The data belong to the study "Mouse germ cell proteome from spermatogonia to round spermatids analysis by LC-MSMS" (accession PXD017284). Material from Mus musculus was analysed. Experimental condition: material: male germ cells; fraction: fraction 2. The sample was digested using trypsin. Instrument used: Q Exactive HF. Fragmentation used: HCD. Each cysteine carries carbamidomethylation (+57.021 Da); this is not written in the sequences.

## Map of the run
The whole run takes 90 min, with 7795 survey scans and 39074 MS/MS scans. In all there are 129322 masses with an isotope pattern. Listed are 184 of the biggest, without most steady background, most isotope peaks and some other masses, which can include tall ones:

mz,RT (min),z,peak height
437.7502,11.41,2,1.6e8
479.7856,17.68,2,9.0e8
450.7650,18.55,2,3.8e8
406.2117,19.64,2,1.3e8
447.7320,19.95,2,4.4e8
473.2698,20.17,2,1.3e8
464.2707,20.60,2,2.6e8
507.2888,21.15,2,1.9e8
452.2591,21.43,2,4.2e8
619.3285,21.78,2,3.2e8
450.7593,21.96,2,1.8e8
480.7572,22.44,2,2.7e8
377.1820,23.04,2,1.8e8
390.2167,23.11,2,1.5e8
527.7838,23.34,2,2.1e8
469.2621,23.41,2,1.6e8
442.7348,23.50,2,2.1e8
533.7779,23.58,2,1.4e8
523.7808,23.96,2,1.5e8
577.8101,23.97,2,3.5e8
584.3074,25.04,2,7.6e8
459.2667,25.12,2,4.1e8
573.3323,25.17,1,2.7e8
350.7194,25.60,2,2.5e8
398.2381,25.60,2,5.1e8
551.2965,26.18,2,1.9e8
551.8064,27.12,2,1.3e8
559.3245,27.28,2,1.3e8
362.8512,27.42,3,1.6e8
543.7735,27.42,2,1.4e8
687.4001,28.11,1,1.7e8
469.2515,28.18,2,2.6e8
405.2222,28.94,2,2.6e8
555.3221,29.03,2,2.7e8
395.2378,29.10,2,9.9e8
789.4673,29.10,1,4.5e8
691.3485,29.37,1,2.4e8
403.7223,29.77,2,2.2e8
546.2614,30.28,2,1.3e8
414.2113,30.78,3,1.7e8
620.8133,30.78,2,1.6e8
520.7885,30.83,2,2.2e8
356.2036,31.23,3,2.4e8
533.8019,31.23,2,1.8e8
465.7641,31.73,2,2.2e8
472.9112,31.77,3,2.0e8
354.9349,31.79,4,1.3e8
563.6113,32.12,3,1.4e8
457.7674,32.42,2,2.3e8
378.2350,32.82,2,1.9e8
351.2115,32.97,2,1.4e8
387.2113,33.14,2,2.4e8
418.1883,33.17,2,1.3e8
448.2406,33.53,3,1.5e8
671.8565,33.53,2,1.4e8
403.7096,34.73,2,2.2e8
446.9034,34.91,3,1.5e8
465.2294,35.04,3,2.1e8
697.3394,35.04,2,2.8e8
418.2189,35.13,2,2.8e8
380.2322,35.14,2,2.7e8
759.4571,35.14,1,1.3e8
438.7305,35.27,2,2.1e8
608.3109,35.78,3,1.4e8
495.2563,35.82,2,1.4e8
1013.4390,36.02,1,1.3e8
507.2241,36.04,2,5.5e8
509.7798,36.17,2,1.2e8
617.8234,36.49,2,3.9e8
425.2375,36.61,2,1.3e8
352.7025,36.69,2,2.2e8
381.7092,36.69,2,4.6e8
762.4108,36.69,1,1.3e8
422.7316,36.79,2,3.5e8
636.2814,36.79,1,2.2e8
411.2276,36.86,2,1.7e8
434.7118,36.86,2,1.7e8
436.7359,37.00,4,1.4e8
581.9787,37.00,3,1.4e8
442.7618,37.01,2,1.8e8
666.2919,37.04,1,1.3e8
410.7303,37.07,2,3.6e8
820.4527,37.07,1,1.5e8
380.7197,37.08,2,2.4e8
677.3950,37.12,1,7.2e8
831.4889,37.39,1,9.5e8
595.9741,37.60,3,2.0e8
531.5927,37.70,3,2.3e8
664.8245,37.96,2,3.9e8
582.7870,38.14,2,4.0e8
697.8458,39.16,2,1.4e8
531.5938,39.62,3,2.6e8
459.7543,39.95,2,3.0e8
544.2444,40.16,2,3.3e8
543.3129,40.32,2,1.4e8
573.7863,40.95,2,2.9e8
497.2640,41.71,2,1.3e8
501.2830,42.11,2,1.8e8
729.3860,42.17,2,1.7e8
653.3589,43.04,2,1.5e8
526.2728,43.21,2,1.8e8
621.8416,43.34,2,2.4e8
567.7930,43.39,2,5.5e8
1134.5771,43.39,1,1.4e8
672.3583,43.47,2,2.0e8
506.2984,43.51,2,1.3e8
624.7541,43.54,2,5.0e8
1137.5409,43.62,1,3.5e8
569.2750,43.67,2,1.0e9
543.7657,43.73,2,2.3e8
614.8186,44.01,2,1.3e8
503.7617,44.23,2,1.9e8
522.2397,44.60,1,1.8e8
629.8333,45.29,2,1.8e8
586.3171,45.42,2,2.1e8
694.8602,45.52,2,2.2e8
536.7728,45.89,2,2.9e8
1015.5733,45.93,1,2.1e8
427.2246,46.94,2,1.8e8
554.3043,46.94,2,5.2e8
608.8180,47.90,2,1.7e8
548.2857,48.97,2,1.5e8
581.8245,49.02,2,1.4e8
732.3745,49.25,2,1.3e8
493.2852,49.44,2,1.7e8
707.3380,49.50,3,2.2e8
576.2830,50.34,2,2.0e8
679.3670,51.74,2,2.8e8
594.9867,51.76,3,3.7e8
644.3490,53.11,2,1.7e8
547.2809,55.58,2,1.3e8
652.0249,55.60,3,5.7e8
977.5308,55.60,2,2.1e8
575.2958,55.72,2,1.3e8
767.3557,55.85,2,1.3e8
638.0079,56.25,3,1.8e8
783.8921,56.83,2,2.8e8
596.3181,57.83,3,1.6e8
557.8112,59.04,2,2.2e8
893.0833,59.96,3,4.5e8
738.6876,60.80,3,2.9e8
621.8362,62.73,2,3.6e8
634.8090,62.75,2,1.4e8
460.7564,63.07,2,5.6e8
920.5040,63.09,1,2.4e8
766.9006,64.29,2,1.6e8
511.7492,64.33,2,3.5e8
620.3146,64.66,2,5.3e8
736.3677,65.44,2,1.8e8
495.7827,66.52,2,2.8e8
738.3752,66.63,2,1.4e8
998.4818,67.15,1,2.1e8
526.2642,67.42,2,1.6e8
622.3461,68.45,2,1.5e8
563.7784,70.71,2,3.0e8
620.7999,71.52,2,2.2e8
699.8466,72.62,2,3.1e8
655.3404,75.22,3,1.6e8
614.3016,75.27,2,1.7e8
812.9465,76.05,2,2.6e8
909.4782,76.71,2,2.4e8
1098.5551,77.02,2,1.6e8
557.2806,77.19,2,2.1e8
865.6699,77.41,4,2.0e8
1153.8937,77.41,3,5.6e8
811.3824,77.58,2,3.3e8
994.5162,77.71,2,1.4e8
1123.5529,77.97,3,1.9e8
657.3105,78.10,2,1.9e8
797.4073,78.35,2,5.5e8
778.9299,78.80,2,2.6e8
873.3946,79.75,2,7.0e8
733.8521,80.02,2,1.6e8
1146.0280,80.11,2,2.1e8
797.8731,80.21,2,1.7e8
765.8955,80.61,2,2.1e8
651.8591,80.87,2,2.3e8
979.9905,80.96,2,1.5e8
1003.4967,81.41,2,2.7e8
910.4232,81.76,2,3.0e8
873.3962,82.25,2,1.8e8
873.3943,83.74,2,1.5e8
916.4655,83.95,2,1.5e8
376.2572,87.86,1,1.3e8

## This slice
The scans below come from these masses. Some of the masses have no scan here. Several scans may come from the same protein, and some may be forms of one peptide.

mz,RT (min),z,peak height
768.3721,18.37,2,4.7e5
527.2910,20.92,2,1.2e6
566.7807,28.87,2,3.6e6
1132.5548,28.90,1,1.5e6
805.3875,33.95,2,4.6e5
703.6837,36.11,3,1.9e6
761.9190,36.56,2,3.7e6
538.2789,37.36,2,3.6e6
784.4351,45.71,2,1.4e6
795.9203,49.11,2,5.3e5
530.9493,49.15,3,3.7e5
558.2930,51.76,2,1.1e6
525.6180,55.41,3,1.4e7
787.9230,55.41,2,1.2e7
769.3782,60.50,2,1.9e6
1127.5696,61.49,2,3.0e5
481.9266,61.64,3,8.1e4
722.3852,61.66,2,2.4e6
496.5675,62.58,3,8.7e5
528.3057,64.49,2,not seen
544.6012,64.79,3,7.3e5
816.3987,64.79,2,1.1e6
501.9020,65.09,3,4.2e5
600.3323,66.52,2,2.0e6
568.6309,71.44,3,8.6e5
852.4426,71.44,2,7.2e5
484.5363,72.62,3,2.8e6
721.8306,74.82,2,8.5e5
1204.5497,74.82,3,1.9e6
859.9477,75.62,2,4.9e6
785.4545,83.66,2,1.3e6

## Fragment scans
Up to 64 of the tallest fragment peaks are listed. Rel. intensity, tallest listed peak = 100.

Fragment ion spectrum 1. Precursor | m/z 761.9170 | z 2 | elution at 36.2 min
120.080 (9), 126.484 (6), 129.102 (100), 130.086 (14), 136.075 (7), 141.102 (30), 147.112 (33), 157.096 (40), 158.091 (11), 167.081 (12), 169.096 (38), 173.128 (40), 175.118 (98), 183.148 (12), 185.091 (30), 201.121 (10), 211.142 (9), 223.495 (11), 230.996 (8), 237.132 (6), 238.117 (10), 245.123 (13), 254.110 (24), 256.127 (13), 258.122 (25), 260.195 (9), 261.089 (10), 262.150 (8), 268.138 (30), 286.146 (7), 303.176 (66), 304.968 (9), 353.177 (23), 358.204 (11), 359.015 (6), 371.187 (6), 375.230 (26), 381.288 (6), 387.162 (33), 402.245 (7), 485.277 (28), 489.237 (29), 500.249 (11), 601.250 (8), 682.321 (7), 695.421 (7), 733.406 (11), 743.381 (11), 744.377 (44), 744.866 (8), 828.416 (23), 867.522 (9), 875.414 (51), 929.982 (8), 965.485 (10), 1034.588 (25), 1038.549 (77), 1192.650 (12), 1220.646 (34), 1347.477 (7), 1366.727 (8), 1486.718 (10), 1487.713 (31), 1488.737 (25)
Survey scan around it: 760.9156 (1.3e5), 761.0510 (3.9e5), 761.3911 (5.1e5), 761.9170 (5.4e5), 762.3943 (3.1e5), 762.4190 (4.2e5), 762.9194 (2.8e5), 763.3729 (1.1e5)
Fragment annotation: 175.12 y1 +R, 303.18 y2 +Q, 489.24 y4 +GE, 828.42 y7 +PLE, 1038.55 y9 +PL, 201.12 b2 +SI, 485.28 b4 +QR, 695.42 b6 +PL, 1034.59 b9 +PLE, 1220.65 b11 +GE, 158.09 y1-NH3, 286.15 y2-NH3, 601.25 y5-NH3, 173.13 a2
Putative peptide: SIQRPLPLEGEQR
Match probability: 99%

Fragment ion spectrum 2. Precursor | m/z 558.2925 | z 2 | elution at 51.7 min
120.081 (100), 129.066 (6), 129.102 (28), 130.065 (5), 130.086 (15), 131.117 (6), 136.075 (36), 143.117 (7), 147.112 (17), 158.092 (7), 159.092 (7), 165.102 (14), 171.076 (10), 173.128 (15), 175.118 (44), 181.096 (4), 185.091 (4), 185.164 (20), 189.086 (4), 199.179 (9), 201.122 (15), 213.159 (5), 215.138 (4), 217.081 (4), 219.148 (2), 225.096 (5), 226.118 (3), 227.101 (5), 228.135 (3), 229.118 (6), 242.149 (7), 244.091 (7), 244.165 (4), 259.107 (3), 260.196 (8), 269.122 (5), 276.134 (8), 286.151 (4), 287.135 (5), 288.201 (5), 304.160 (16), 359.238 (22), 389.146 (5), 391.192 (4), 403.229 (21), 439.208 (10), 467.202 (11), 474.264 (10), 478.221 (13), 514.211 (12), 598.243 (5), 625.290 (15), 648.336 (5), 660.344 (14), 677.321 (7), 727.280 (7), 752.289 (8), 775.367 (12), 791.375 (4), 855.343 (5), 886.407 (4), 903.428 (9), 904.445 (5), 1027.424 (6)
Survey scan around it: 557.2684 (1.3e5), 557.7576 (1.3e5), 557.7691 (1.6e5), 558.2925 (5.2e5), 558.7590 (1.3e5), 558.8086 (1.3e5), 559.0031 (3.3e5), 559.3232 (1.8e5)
Fragment annotation: 175.12 y1 +R, 288.20 y2 +L, 359.24 y3 +A, 474.26 y4 +N[Deamidated], 660.34 y5 +W, 775.37 y6 +D, 903.43 y7 +Q, 213.16 b2 +VL, 158.09 y1-NH3, 886.41 y7-NH3, 625.29 b5-NH3, 185.16 a2, 159.09 imm W
Putative peptide: VLQDWN[Deamidated]ALR
Match probability: 99%

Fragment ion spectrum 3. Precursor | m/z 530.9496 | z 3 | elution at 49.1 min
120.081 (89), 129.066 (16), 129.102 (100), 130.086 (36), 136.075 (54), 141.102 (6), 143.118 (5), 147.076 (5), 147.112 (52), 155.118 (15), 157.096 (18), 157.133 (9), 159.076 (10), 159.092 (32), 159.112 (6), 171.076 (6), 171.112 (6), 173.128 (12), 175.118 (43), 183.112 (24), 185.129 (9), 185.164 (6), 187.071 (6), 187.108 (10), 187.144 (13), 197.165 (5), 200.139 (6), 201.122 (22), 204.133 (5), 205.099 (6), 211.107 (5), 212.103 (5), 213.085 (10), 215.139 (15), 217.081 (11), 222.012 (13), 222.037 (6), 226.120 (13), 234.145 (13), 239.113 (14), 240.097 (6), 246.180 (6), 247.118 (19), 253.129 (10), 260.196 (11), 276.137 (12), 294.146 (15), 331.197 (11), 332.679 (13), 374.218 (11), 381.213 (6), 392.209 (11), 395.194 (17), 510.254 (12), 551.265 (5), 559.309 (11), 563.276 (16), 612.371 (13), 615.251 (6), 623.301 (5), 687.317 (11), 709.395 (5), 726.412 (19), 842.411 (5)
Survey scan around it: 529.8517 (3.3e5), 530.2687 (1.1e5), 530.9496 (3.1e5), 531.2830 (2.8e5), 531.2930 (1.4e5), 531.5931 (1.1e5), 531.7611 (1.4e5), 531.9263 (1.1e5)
Fragment annotation: 147.11 y1 +K, 294.15 y2 +M[Oxidation], 395.19 y3 +T, 623.30 y5 +EV, 612.37 b6, 726.41 b7 +N, 129.10 y1-H2O, 130.09 y1-NH3, 276.14 y2-H2O, 331.20 y3-CH4SO, 559.31 y5-CH4SO, 709.40 b7-NH3
Putative peptide: KLLADANLEEVTM[Oxidation]K
Match probability: 90%

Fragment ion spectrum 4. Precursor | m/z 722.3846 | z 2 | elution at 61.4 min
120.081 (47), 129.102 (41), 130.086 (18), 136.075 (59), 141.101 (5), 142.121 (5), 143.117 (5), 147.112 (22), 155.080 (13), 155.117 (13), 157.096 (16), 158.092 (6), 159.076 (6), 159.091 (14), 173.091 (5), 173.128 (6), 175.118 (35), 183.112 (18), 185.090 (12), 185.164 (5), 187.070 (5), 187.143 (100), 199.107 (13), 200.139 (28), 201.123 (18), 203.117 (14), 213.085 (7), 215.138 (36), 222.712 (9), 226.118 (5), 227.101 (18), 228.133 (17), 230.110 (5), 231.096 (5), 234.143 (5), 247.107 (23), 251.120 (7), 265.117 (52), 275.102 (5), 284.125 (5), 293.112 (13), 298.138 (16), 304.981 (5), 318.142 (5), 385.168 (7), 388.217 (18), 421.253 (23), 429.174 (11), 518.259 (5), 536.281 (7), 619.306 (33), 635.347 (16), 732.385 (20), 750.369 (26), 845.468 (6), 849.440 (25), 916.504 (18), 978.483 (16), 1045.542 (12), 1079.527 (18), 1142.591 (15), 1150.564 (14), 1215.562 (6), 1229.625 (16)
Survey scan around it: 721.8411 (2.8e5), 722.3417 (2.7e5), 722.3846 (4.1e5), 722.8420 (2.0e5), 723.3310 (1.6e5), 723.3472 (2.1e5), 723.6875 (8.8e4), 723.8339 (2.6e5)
Fragment annotation: 147.11 y1 +K, 518.26 y4 +QQD, 619.31 y5 +T, 732.39 y6 +L, 845.47 y7 +L, 916.50 y8 +A, 1045.54 y9 +E, 1142.59 y10 +P, 1229.63 y11 +S, 215.14 b2 +TI, 129.10 y1-H2O, 130.09 y1-NH3, 187.14 a2, 298.14 int(PEA), 385.17 int(SPEA)
Putative peptide: TISPEALLTQQDK
Match probability: 99%

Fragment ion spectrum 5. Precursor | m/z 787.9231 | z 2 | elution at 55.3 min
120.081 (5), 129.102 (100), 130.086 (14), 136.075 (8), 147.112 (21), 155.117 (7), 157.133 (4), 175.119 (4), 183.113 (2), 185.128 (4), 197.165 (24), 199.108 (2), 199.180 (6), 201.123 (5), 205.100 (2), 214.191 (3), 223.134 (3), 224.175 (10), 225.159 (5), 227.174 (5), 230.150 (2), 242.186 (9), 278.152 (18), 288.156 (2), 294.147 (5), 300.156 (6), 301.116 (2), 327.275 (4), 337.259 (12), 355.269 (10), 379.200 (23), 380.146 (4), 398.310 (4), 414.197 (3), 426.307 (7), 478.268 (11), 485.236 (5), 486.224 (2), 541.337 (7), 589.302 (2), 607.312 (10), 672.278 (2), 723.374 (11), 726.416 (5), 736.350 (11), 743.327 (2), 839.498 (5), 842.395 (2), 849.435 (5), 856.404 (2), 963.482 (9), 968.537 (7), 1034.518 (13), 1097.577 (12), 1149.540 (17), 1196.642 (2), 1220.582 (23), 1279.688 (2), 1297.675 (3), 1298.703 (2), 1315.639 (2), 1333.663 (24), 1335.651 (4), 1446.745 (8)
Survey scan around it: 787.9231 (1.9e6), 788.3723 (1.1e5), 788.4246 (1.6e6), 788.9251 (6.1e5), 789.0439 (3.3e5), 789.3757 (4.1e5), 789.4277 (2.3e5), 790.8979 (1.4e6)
Compared with scan 3, this peptide measures about 16.00 Da lighter. Shared peaks include that scan's b7 and y1. Shifted by that mass: scan 3's y2 to 278.15, y3 to 379.20, y5 to 607.31.
Fragment annotation: 147.11 y1 +K, 278.15 y2 +M, 379.20 y3 +T, 478.27 y4 +V, 607.31 y5 +E, 736.35 y6 +E, 849.44 y7 +L, 963.48 y8 +N, 1034.52 y9 +A, 1149.54 y10 +D, 1220.58 y11 +A, 1333.66 y12 +L, 1446.75 y13 +L, 242.19 b2 +KL, 355.27 b3 +L, 426.31 b4 +A, 541.34 b5 +D, 726.42 b7 +AN, 839.50 b8 +L, 968.54 b9 +E, 1097.58 b10 +E, 1196.64 b11 +V, 129.10 y1-H2O, 130.09 y1-NH3, 589.30 y5-H2O, 1315.64 y12-H2O, 224.18 b2-H2O, 225.16 b2-NH3, 337.26 b3-H2O, 1279.69 b12-H2O, 214.19 a2, 327.28 a3, 398.31 a4, 157.13 int(LA-CO), 183.11 int(VT-H2O), 185.13 int(LA), 199.18 int(LL-CO), 201.12 int(VT), 227.17 int(LL), 300.16 int(LAD), 414.20 int(DANL)
Putative peptide: KLLADANLEEVTMK
Match probability: 99%

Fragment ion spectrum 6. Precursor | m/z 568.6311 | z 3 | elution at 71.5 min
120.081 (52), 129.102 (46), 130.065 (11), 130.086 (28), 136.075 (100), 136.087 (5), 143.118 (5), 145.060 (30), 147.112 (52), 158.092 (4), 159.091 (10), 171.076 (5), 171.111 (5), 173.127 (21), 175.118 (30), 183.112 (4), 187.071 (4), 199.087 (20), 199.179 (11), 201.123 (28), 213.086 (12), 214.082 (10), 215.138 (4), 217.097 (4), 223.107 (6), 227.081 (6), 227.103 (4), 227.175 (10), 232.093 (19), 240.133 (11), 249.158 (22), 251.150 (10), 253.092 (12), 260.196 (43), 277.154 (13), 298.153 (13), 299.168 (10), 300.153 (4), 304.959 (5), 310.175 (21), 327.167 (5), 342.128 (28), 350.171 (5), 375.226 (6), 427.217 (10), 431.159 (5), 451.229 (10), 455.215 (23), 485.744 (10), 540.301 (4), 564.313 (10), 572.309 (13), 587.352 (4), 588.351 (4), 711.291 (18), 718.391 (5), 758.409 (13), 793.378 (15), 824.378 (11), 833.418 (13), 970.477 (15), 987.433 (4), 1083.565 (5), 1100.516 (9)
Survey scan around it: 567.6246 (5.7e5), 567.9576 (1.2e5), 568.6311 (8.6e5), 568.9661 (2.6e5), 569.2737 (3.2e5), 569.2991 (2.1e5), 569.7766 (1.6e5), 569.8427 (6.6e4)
Fragment annotation: 147.11 y1 +K, 260.20 y2 +I, 375.23 y3 +D, 718.39 y6 +TLE, 833.42 y7 +D, 970.48 y8 +H, 485.74 y8^2, 1083.57 y9 +L, 145.06 b2 +SG, 232.09 b3 +S, 129.10 y1-H2O, 130.09 y1-NH3, 214.08 b3-H2O, 327.17 b4-H2O, 136.08 imm Y
Putative peptide: SGSLLYLHDTLEDIK
Match probability: 99%

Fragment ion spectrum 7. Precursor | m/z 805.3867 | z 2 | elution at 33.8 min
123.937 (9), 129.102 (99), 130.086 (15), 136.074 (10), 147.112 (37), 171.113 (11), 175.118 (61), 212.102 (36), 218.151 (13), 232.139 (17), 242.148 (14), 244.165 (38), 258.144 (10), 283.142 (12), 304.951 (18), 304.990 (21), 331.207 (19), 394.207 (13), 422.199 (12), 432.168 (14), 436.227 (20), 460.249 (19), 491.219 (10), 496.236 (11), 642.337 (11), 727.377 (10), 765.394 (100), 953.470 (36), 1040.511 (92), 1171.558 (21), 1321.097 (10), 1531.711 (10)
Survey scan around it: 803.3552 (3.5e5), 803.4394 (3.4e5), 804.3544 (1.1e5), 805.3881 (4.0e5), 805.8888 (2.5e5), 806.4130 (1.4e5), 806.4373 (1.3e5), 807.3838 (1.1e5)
Fragment annotation: 175.12 y1 +R, 232.14 y2 +G, 331.21 y3 +V, 460.25 y4 +E, 765.39 y7 +PAH, 953.47 y9 +ST, 1040.51 y10 +S, 1171.56 y11 +M, 171.11 b2 +GL, 422.20 b5-NH3, 212.10 int(PN)
Putative peptide: GLGPNMSSTPAHEVGR
Match probability: 99%

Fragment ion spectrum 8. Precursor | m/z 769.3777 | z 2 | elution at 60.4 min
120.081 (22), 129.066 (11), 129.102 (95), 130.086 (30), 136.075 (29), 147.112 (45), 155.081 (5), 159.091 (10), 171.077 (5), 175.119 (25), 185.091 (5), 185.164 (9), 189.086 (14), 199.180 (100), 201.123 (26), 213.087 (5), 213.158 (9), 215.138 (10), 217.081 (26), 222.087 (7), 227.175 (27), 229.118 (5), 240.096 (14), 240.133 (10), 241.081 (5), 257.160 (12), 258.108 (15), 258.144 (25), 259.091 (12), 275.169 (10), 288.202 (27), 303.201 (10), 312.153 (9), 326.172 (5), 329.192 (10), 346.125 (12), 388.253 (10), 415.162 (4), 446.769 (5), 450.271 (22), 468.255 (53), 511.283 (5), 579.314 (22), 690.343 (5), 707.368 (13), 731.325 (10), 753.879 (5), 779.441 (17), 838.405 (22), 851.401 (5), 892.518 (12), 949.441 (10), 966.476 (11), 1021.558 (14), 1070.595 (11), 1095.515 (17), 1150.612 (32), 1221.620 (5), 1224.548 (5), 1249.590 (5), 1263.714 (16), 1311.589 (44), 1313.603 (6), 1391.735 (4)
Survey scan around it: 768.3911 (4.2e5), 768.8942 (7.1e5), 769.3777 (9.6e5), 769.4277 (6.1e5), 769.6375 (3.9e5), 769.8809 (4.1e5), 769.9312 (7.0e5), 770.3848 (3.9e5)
Fragment annotation: 147.11 y1 +K, 303.20 y3 +GV, 450.27 y4 +F, 579.31 y5 +E, 707.37 y6 +Q, 838.41 y7 +M, 966.48 y8 +Q, 1095.52 y9 +E, 1224.55 y10 +E, 1311.59 y11 +S, 227.18 b2 +LI, 129.10 y1-H2O, 130.09 y1-NH3, 690.34 y6-NH3, 949.44 y8-NH3, 199.18 a2, 346.13 int(SEE), 120.08 imm F
Putative peptide: LISEEQMQEFGVK
Match probability: 99%
Apparently also in the isolation window: RPVDPTLLEELQK (2+, m/z 769.43): 275.17 y2, 388.25 y3, 468.26 b4, 779.44 b7, 892.52 b8, 1150.61 b10

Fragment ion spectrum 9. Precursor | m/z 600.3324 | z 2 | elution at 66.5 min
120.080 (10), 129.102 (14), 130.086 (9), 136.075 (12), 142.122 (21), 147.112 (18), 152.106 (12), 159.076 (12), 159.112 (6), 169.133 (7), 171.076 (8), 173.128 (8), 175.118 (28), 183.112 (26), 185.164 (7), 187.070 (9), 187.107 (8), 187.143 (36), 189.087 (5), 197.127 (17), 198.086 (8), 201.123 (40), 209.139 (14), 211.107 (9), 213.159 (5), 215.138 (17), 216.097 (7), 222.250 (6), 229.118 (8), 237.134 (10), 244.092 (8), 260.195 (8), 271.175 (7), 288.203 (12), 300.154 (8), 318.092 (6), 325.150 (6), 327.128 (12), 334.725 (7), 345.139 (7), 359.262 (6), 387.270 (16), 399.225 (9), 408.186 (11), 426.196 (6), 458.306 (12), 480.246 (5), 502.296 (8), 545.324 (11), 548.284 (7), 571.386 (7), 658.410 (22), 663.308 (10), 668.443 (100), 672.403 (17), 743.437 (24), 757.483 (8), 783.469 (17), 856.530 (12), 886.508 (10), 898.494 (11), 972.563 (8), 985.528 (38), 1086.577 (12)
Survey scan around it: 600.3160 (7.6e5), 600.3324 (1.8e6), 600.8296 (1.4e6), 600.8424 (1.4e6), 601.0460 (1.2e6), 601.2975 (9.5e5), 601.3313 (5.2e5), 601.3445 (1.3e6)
Fragment annotation: 175.12 y1 +R, 288.20 y2 +L, 387.27 y3 +V, 458.31 y4 +A, 571.39 y5 +L, 668.44 y6 +P, 334.73 y6^2, 783.47 y7 +D, 898.49 y8 +D, 985.53 y9 +S, 1086.58 y10 +T, 215.14 b2 +LT, 271.18 y2-NH3, 197.13 b2-H2O, 187.14 a2, 318.09 int(SDD)
Putative peptide: LTSDDPLAVLR
Match probability: 99%

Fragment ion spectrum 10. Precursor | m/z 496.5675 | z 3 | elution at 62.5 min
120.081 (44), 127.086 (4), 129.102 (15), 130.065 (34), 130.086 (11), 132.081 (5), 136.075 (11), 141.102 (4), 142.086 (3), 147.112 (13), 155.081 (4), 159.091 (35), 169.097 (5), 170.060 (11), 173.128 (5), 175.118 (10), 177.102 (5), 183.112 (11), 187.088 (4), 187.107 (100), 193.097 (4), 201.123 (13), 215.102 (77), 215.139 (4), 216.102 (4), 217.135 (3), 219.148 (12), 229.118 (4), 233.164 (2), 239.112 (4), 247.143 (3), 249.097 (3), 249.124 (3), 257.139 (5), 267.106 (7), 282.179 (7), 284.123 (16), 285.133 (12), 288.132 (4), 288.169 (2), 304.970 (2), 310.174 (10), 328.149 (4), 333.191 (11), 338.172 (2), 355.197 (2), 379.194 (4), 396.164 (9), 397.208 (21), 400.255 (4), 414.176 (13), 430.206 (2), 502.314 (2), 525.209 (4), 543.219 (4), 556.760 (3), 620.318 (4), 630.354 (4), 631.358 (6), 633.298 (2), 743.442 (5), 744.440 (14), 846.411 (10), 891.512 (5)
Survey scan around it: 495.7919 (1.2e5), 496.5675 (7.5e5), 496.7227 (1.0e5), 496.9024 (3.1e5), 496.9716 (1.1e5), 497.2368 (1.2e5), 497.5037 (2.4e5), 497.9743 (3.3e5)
Fragment annotation: 147.11 y1 +K, 333.19 y2 +W, 620.32 y4 +TW, 846.41 y6 +PE, 556.76 y8^2 +HE, 229.12 b2 +VE, 129.10 y1-H2O, 130.09 y1-NH3, 201.12 a2, 328.15 int(PET), 396.16 int(EFH-H2O), 414.18 int(EFH), 543.22 int(EFHE), 120.08 imm F, 159.09 imm W
Putative peptide: VEFHEPETWWK
Match probability: 99%

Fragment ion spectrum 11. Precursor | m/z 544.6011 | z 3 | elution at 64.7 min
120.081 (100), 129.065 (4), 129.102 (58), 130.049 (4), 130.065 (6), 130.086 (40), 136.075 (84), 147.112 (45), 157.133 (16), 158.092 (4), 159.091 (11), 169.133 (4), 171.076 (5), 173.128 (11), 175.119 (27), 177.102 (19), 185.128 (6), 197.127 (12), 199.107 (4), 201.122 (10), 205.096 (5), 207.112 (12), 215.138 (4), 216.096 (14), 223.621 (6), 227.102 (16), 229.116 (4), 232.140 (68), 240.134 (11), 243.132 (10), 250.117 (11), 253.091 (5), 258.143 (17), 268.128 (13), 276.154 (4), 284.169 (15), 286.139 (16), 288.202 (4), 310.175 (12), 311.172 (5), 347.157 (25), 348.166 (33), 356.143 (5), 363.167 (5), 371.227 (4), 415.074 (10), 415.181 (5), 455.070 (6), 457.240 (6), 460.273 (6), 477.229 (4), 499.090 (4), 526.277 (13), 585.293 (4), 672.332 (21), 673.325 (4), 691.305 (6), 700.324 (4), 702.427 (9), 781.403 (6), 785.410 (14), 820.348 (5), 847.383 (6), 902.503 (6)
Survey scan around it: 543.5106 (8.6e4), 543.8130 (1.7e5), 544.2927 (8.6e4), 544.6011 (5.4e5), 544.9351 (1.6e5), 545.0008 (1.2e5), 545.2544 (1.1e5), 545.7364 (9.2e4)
Fragment annotation: 147.11 y1 +K, 310.18 y2 +Y, 457.24 y3 +F, 672.33 y5 +SQ, 785.41 y6 +L, 371.23 b3 +KLE, 847.38 b7, 129.10 y1-H2O, 130.09 y1-NH3, 700.32 b6-H2O, 363.17 int(SQF), 120.08 imm F, 136.08 imm Y
Putative peptide: KLEMDTELSQFYK
Match probability: 98%

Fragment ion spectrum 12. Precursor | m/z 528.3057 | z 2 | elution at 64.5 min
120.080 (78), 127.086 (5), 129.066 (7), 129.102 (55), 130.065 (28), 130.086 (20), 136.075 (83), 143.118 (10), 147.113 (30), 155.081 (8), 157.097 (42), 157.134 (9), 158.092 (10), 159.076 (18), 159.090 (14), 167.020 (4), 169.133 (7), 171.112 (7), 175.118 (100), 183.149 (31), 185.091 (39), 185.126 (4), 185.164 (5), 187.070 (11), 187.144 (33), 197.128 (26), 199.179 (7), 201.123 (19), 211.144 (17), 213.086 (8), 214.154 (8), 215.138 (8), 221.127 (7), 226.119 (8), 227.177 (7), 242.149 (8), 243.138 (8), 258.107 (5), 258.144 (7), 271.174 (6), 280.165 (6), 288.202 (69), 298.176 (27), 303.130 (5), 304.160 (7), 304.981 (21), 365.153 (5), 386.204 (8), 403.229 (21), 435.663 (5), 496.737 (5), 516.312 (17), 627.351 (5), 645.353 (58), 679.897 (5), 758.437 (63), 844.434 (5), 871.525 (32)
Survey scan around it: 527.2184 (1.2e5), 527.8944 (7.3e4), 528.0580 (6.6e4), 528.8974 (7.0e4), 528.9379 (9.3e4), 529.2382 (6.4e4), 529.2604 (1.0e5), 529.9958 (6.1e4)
Fragment annotation: 175.12 y1 +R, 304.16 y2 +E, 403.23 y3 +V, 516.31 y4 +I, 645.35 y5 +E, 758.44 y6 +L, 871.53 y7 +L, 185.09 b2 +SP, 298.18 b3 +L, 158.09 y1-NH3, 386.20 y3-NH3, 627.35 y5-H2O, 280.17 b3-H2O, 157.10 a2
Putative peptide: SPLLEIVER
Match probability: 99%

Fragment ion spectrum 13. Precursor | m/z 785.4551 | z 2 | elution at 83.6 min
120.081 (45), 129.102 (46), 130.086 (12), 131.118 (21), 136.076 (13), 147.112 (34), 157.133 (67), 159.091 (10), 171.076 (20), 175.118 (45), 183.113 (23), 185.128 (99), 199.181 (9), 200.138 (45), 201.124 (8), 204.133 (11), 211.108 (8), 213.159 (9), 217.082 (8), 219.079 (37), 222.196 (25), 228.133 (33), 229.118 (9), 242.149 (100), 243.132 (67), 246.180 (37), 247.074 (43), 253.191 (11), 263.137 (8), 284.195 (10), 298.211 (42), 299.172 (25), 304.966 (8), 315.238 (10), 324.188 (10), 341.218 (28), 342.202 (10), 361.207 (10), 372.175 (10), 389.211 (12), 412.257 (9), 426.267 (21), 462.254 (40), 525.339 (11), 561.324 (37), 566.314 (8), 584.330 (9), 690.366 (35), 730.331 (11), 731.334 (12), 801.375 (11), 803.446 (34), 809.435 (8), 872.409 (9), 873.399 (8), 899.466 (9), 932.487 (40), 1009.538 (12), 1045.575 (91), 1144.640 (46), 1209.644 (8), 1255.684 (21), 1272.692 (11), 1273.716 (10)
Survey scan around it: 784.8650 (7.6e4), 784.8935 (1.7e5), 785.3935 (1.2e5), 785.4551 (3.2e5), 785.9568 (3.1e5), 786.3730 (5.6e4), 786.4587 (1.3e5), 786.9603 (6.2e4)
Fragment annotation: 147.11 y1 +K, 246.18 y2 +V, 361.21 y3 +D, 462.25 y4 +T, 561.32 y5 +V, 690.37 y6 +E, 803.45 y7 +L, 932.49 y8 +E, 1045.58 y9 +L, 1144.64 y10 +V, 1272.69 y11 +Q, 185.13 b2 +AL, 298.21 b3 +I, 426.27 b4 +Q, 525.34 b5 +V, 129.10 y1-H2O, 130.09 y1-NH3, 1255.68 y11-NH3, 157.13 a2, 183.11 int(VT-H2O), 200.14 int(QV-CO), 201.12 int(VT), 211.11 int(EV-H2O), 213.16 int(VL), 217.08 int(TD), 228.13 int(QV), 229.12 int(EV), 242.15 int(IQ), 243.13 int(LE), 324.19 int(VLE-H2O), 341.22 int(IQV), 342.20 int(VLE), 372.18 int(ELE)
Putative peptide: ALIQVLELEVTDVK
Match probability: 99%

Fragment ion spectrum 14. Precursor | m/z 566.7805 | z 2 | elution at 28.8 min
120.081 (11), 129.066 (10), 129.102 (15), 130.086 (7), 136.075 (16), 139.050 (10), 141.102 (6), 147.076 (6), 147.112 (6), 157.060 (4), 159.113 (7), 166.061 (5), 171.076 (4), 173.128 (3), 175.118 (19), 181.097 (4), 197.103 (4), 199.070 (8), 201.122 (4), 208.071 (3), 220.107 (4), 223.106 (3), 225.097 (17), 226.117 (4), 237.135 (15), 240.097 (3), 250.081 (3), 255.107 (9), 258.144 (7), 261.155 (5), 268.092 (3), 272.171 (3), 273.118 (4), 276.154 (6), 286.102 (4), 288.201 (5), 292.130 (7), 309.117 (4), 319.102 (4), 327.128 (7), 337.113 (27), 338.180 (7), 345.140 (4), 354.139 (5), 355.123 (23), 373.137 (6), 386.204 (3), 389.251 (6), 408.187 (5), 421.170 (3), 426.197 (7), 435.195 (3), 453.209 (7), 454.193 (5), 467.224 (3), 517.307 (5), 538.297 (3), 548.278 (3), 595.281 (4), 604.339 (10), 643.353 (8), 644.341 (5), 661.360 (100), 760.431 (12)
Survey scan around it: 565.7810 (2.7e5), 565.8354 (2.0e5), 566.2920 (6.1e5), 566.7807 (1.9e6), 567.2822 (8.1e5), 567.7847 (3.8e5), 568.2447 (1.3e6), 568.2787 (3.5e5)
Fragment annotation: 175.12 y1 +R, 288.20 y2 +L, 389.25 y3 +T, 517.31 y4 +Q, 604.34 y5 +S, 661.36 y6 +G, 760.43 y7 +V, 199.07 b2 +[Gln->pyro-Glu]-QS, 286.10 b3 +S, 373.14 b4 +S, 643.35 y6-H2O, 268.09 b3-H2O, 355.12 b4-H2O, 454.19 b5-H2O, 171.08 a2, 345.14 a4, 255.11 int(GSQ-H2O), 273.12 int(GSQ)
Putative peptide: [Gln->pyro-Glu]-QSSSVGSQTLR
Match probability: 99%

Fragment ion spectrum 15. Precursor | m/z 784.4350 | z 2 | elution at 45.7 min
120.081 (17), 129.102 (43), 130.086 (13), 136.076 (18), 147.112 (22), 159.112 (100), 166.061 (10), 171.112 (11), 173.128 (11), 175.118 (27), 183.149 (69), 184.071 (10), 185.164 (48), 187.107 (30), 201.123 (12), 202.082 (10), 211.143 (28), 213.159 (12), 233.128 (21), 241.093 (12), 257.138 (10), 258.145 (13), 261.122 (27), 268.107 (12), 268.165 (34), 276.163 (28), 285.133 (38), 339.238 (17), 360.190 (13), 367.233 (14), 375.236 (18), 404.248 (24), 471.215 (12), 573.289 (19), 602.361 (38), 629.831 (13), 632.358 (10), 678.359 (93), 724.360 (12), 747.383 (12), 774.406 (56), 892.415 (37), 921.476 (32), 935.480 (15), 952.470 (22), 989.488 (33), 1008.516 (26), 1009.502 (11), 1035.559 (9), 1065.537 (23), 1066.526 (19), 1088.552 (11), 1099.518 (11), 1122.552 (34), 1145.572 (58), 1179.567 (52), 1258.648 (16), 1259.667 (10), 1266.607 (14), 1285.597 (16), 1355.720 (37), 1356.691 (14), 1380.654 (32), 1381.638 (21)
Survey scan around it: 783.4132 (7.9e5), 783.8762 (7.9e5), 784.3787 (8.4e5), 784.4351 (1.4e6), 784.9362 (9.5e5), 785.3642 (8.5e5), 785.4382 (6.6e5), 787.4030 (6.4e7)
Fragment annotation: 147.11 y1 +K, 404.25 y3 +KE, 632.36 y5 +LD, 747.38 y6 +D, 989.49 y8 +NQ, 1088.55 y9 +V, 1145.57 y10 +G, 573.29 y10^2, 1258.65 y11 +L, 629.83 y11^2, 1355.72 y12 +P, 678.36 y12^2, 213.16 b2 +LV, 129.10 y1-H2O, 130.09 y1-NH3, 258.15 y2-H2O, 185.16 a2, 268.17 int(PLG), 367.23 int(VPLG), 471.22 int(NQDL)
Putative peptide: LVPLGVNQDLDKEK
Match probability: 99%
Apparently also in the isolation window: SVGGSGGGSFGDNLVTR (2+, m/z 783.88): 175.12 y1, 187.11 b2, 276.16 y2, 375.24 y3, 602.36 y5, 774.41 y7, 921.48 y8, 1122.55 y11, 1179.57 y12, 1266.61 y13

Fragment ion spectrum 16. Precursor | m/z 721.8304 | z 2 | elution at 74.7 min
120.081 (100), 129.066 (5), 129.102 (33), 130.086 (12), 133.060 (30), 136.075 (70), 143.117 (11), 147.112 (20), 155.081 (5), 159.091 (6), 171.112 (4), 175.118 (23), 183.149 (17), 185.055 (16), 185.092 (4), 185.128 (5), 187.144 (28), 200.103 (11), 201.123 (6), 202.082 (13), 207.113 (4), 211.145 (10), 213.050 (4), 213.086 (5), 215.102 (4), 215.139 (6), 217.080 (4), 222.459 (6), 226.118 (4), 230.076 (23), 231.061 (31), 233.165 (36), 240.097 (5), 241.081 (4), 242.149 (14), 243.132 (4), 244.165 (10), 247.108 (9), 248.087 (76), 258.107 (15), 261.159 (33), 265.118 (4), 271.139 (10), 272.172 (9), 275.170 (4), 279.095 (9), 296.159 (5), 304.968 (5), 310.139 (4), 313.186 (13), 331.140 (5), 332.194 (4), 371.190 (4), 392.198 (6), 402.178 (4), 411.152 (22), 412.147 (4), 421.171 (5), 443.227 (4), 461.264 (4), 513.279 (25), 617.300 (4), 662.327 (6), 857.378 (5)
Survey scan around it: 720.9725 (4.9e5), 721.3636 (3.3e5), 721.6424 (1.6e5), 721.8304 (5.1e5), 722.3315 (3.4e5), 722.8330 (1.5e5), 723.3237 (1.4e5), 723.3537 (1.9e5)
Fragment annotation: 133.06 y1 +N, 248.09 y2 +N[Deamidated], 411.15 y3 +Y, 261.16 b2 +LF, 392.20 b3 +M, 662.33 b6 +AQA, 230.08 y2-H2O, 231.06 y2-NH3, 233.17 a2, 185.13 int(AL), 200.10 int(AQ), 240.10 int(QE-H2O), 242.15 int(LQ), 258.11 int(QE), 271.14 int(AQA), 279.10 int(YN[Deamidated]), 313.19 int(QAL), 331.14 int(MAQ), 371.19 int(LQE), 402.18 int(MAQA), 421.17 int(QEY), 120.08 imm F, 136.08 imm Y
Putative peptide: LFMAQALQEYN[Deamidated]N
Match probability: 95%

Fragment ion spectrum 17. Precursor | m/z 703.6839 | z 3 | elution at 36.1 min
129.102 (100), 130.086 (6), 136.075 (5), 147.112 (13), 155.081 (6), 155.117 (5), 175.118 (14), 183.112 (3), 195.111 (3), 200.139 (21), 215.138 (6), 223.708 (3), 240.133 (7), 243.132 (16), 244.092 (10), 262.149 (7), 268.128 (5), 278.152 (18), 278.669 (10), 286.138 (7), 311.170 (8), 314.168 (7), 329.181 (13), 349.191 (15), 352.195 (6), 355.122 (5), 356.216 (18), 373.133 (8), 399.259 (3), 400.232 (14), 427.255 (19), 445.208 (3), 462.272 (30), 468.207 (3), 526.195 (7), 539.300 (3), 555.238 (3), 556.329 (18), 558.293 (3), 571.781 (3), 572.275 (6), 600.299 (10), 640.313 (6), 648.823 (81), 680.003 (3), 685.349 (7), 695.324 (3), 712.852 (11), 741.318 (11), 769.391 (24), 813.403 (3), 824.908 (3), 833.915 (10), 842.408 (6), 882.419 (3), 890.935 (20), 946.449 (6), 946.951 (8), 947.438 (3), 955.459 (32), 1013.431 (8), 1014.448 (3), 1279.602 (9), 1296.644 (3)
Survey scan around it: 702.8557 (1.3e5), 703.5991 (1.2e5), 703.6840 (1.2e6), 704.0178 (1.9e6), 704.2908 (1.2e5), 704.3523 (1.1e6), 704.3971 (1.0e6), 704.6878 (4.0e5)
Fragment annotation: 175.12 y1 +R, 400.23 y4 +PAG, 556.33 y5 +R, 278.67 y5^2, 571.78 y10^2, 600.30 y11^2 +G, 1296.64 y12 +P, 648.82 y12^2, 712.85 y13^2 +Q, 769.39 y14^2 +L, 833.92 y15^2 +E, 890.94 y16^2 +N, 955.46 y17^2 +E, 680.00 y18^3 +K, 200.14 b2 +AK, 329.18 b3 +E, 685.35 b6 +NEL, 813.40 b7 +Q, 539.30 y5-NH3, 842.41 y8-NH3, 1279.60 y12-NH3, 640.31 y12-NH3^2, 824.91 y15-H2O^2, 882.42 y16-NH3^2, 946.45 y17-H2O^2, 946.95 y17-NH3^2, 183.11 b2-NH3, 311.17 b3-H2O, 555.24 b5-NH3, 155.08 int(PG), 215.14 int(EL-CO), 243.13 int(EL), 244.09 int(EN), 355.12 int(ENE-H2O), 373.13 int(ENE)
Putative peptide: AKENELQPGPWSTDRPAGR
Match probability: 99%

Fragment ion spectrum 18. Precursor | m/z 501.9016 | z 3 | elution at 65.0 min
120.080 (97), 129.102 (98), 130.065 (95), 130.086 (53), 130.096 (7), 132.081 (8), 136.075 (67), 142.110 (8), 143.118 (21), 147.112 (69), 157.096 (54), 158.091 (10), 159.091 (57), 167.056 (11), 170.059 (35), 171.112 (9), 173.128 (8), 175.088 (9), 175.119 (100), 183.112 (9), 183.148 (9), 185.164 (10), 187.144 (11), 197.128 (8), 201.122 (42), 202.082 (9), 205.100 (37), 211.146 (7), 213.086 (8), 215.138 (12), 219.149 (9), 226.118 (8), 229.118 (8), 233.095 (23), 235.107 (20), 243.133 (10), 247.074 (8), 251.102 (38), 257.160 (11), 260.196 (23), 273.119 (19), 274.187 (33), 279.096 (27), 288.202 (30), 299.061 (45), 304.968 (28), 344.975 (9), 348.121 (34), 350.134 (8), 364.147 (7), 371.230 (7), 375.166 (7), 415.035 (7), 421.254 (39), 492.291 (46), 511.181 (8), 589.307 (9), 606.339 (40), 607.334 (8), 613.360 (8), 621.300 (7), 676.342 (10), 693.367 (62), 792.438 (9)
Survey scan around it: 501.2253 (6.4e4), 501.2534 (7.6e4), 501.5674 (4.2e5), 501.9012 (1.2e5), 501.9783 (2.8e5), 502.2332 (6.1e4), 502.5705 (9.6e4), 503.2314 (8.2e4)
Fragment annotation: 175.12 y1 +R, 274.19 y2 +V, 421.25 y3 +F, 492.29 y4 +A, 606.34 y5 +N, 693.37 y6 +S, 792.44 y7 +V, 233.10 b2 +TM, 348.12 b3 +D, 511.18 b4 +Y, 158.09 y1-NH3, 257.16 y2-NH3, 589.31 y5-NH3, 676.34 y6-NH3, 205.10 a2, 273.12 int(SNA), 350.13 int(DYA), 364.15 int(YAE), 120.08 imm F, 136.08 imm Y
Putative peptide: TMDYAEVSNAFVR isolated at M+1
Match probability: 99%

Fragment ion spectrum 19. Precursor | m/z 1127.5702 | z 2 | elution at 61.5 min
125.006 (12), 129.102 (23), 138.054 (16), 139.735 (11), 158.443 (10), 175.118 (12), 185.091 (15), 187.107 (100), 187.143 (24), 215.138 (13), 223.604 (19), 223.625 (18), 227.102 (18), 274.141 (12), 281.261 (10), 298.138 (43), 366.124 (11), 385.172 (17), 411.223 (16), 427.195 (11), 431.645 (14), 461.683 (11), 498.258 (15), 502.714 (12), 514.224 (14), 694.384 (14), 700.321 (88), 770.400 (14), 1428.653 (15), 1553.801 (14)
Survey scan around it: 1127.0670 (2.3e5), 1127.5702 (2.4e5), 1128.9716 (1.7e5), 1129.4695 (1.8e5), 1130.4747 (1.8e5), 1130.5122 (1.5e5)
Fragment annotation: 187.11 y2 +PA, 274.14 y3 +S, 700.32 y8, 1428.65 y14, 215.14 b2 +TI, 1553.80 b14, 385.17 y4-NH3, 694.38 b7-H2O, 187.14 a2, 185.09 int(SP), 227.10 int(PE), 298.14 int(PEA), 411.22 int(PEAL), 514.22 int(PGGSQS)
Putative peptide: TISPEALLTQQDKQPGGSQSPA isolated at M+1
Match probability: 60%

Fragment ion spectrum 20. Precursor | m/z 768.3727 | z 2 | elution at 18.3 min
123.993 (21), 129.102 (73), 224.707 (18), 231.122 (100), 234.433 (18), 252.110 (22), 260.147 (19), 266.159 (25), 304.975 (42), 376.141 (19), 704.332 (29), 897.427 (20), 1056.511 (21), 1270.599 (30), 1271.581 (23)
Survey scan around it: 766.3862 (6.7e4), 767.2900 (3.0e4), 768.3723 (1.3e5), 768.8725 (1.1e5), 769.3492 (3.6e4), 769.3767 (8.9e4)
Fragment annotation: 897.43 y8, 1270.60 y12, 704.33 y13^2 +H, 266.16 b2 +KH, 129.10 y1-H2O
Putative peptide: KHNTGTDFSNSSIK
Match probability: 60%

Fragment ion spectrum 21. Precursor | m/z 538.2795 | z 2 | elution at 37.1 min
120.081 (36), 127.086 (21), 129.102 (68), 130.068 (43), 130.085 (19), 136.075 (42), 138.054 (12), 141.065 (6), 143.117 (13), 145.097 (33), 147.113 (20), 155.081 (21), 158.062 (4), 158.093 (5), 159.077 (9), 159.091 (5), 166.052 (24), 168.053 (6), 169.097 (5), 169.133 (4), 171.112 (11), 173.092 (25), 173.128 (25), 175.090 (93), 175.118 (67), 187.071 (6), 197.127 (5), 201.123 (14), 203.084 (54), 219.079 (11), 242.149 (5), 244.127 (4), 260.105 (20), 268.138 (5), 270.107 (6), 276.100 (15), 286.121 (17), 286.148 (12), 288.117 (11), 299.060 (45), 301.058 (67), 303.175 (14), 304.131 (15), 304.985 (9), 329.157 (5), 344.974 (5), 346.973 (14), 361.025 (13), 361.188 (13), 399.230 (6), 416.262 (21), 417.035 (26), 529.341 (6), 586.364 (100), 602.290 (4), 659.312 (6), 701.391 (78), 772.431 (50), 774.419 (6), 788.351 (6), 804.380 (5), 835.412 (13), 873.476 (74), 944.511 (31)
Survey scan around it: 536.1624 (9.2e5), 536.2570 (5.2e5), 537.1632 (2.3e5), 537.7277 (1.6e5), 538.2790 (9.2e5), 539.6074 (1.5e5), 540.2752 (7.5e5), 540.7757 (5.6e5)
Fragment annotation: 175.12 y1 +R, 303.18 y2 +Q, 416.26 y3 +I, 529.34 y4 +L, 586.36 y5 +G, 701.39 y6 +D, 772.43 y7 +A, 873.48 y8 +T, 944.51 y9 +A, 203.08 b2 +MA, 304.13 b3 +T, 158.09 y1-NH3, 286.15 y2-NH3, 399.23 y3-NH3, 286.12 b3-H2O, 175.09 a2, 143.12 int(GL-CO), 145.10 int(AT-CO), 155.08 int(AT-H2O), 159.08 int(AD-CO), 171.11 int(GL), 173.09 int(AT), 187.07 int(AD), 242.15 int(IQ), 244.13 int(ATA), 270.11 int(TAD-H2O), 288.12 int(TAD)
Putative peptide: MATADGLIQR
Match probability: 99%

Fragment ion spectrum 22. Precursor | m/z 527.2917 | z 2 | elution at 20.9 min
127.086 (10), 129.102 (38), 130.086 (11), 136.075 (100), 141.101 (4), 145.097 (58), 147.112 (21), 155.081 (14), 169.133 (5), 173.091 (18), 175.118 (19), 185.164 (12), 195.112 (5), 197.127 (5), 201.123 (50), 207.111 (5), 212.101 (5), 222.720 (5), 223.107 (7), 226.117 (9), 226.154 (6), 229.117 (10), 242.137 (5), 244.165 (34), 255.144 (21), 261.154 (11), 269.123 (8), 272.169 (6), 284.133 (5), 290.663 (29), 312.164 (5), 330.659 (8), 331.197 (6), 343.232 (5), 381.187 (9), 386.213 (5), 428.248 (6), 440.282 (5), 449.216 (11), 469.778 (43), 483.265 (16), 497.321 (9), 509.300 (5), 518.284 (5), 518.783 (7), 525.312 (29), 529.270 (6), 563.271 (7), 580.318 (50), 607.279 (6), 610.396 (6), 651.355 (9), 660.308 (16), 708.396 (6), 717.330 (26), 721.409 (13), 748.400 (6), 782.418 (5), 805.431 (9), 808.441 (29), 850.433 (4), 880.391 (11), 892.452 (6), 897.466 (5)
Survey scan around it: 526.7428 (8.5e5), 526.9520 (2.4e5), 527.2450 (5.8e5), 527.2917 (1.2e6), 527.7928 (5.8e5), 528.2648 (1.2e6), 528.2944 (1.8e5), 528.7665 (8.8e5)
Fragment annotation: 175.12 y1 +R, 272.17 y2 +P, 525.31 y5 +PVG, 469.78 y9^2, 229.12 b2 +DL, 529.27 b5 +SGR, 782.42 b8 +PVG, 255.14 y2-NH3, 312.16 y3-NH3, 721.41 y7-NH3, 808.44 y8-NH3, 201.12 a2, 518.28 prec-H2O^2, 518.78 prec-NH3^2
Putative peptide: DLSGRPVGPR
Match probability: 99%
Apparently also in the isolation window: TAYGPNGMNK (2+, m/z 526.74): 147.11 y1, 173.09 b2, 261.15 y2, 449.22 y4, 660.31 y6, 717.33 y7, 880.39 y8

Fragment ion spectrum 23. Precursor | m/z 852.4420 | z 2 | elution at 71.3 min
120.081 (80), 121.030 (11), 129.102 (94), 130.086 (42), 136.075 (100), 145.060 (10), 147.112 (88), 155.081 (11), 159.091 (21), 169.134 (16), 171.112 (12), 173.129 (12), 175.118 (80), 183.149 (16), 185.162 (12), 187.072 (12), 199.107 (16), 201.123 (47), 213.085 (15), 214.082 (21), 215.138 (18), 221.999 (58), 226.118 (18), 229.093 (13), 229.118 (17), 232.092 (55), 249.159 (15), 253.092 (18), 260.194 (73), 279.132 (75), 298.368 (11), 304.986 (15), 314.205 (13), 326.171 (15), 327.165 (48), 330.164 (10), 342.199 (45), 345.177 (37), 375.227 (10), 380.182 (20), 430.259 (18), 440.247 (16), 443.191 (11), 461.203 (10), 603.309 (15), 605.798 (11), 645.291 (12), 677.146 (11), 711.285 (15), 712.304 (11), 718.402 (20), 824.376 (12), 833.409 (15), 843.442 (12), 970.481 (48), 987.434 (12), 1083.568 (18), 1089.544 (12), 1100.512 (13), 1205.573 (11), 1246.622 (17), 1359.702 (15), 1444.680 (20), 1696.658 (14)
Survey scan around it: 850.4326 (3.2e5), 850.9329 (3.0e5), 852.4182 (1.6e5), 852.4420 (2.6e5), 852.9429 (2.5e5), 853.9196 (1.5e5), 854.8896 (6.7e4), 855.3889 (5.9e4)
Same neutral mass as scan 6, at another charge and at about the same time. Shared peaks include scan 6's b3, y1, y2, y3, y6, y7, y8 and y9.
Fragment annotation: 147.11 y1 +K, 260.19 y2 +I, 375.23 y3 +D, 718.40 y6 +TLE, 833.41 y7 +D, 970.48 y8 +H, 1083.57 y9 +L, 1246.62 y10 +Y, 1359.70 y11 +L, 145.06 b2 +SG, 232.09 b3 +S, 345.18 b4 +L, 1444.68 b13, 129.10 y1-H2O, 130.09 y1-NH3, 214.08 b3-H2O, 327.17 b4-H2O, 440.25 b5-H2O, 603.31 b6-H2O, 843.44 prec-H2O^2, 173.13 int(SL-CO), 201.12 int(SL), 215.14 int(TL), 229.12 int(DI), 253.09 int(HD), 314.21 int(SLL), 330.16 int(DTL), 136.08 imm Y
Putative peptide: SGSLLYLHDTLEDIK
Match probability: 99%

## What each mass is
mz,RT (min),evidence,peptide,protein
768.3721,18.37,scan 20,KHNTGTDFSNSSIK (uncertain),"Vcpip1, if the peptide is right"
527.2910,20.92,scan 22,DLSGRPVGPR,Rbm12b1 (or a close relative)
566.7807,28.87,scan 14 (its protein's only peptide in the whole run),[Gln->pyro-Glu]-QSSSVGSQTLR,Cenpa (rests on one peptide)
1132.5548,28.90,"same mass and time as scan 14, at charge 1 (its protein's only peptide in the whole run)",[Gln->pyro-Glu]-QSSSVGSQTLR,Cenpa (rests on one peptide)
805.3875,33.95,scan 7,GLGPNMSSTPAHEVGR,Brpf1
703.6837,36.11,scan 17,AKENELQPGPWSTDRPAGR,Bub1b
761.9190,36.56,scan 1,SIQRPLPLEGEQR,N4bp2l2
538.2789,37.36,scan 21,MATADGLIQR,Ganab
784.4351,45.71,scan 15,LVPLGVNQDLDKEK,Brpf1
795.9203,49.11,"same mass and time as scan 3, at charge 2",KLLADANLEEVTM[Oxidation]K,Dek
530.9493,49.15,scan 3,KLLADANLEEVTM[Oxidation]K,Dek
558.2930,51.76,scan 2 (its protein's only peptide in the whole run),VLQDWN[Deamidated]ALR,Ubr5 (rests on one peptide)
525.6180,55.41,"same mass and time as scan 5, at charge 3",KLLADANLEEVTMK,Dek
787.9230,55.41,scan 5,KLLADANLEEVTMK,Dek
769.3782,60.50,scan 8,LISEEQMQEFGVK,Rbm12b1
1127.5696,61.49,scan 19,TISPEALLTQQDKQPGGSQSPA isolated at M+1 (uncertain),"Bub1b, if the peptide is right"
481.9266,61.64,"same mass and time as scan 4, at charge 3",TISPEALLTQQDK,Bub1b
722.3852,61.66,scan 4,TISPEALLTQQDK,Bub1b
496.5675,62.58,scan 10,VEFHEPETWWK,N4bp2l2
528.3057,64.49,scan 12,SPLLEIVER,Twf1
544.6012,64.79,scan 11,KLEMDTELSQFYK,N4bp2l2
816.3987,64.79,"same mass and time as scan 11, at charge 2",KLEMDTELSQFYK,N4bp2l2
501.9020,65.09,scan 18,TMDYAEVSNAFVR isolated at M+1,Polr3c
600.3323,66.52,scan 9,LTSDDPLAVLR,Tti1
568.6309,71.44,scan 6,SGSLLYLHDTLEDIK,Vcpip1
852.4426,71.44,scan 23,SGSLLYLHDTLEDIK,Vcpip1
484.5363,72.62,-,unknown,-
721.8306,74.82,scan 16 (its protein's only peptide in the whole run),LFMAQALQEYN[Deamidated]N,Eif3h (rests on one peptide)
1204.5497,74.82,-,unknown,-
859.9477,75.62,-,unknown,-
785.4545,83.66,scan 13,ALIQVLELEVTDVK,Tti1

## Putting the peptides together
- Scans 1, 10 and 11: 3 peptides of NEDD4-binding protein 2-like 2 (N4bp2l2, Q8JZS6). These scans cover residues 164-176, 491-501 and 546-558 of its 575 residues.
- Scans 4 and 17: 2 peptides of Mitotic checkpoint serine/threonine-protein kinase BUB1 beta (Bub1b, Q9Z1S0). These scans cover residues 296-314 and 1031-1043 of its 1052 residues. Scan 19 may belong here too.
- Scans 7 and 15: 2 peptides of Peregrin (Brpf1, B2RRD7). These scans cover residues 871-886 and 1160-1173 of its 1212 residues.
- Scans 8 and 22: 2 peptides of RNA-binding protein 12B-A (Rbm12b1, Q80YR9). These scans cover residues 475-487 and 820-829 of its 836 residues. 1 of the peptides could also come from a close relative.
- Scans 9 and 13: 2 peptides of TELO2-interacting protein 1 homolog (Tti1, Q91V83). These scans cover residues 431-444 and 913-923 of its 1085 residues.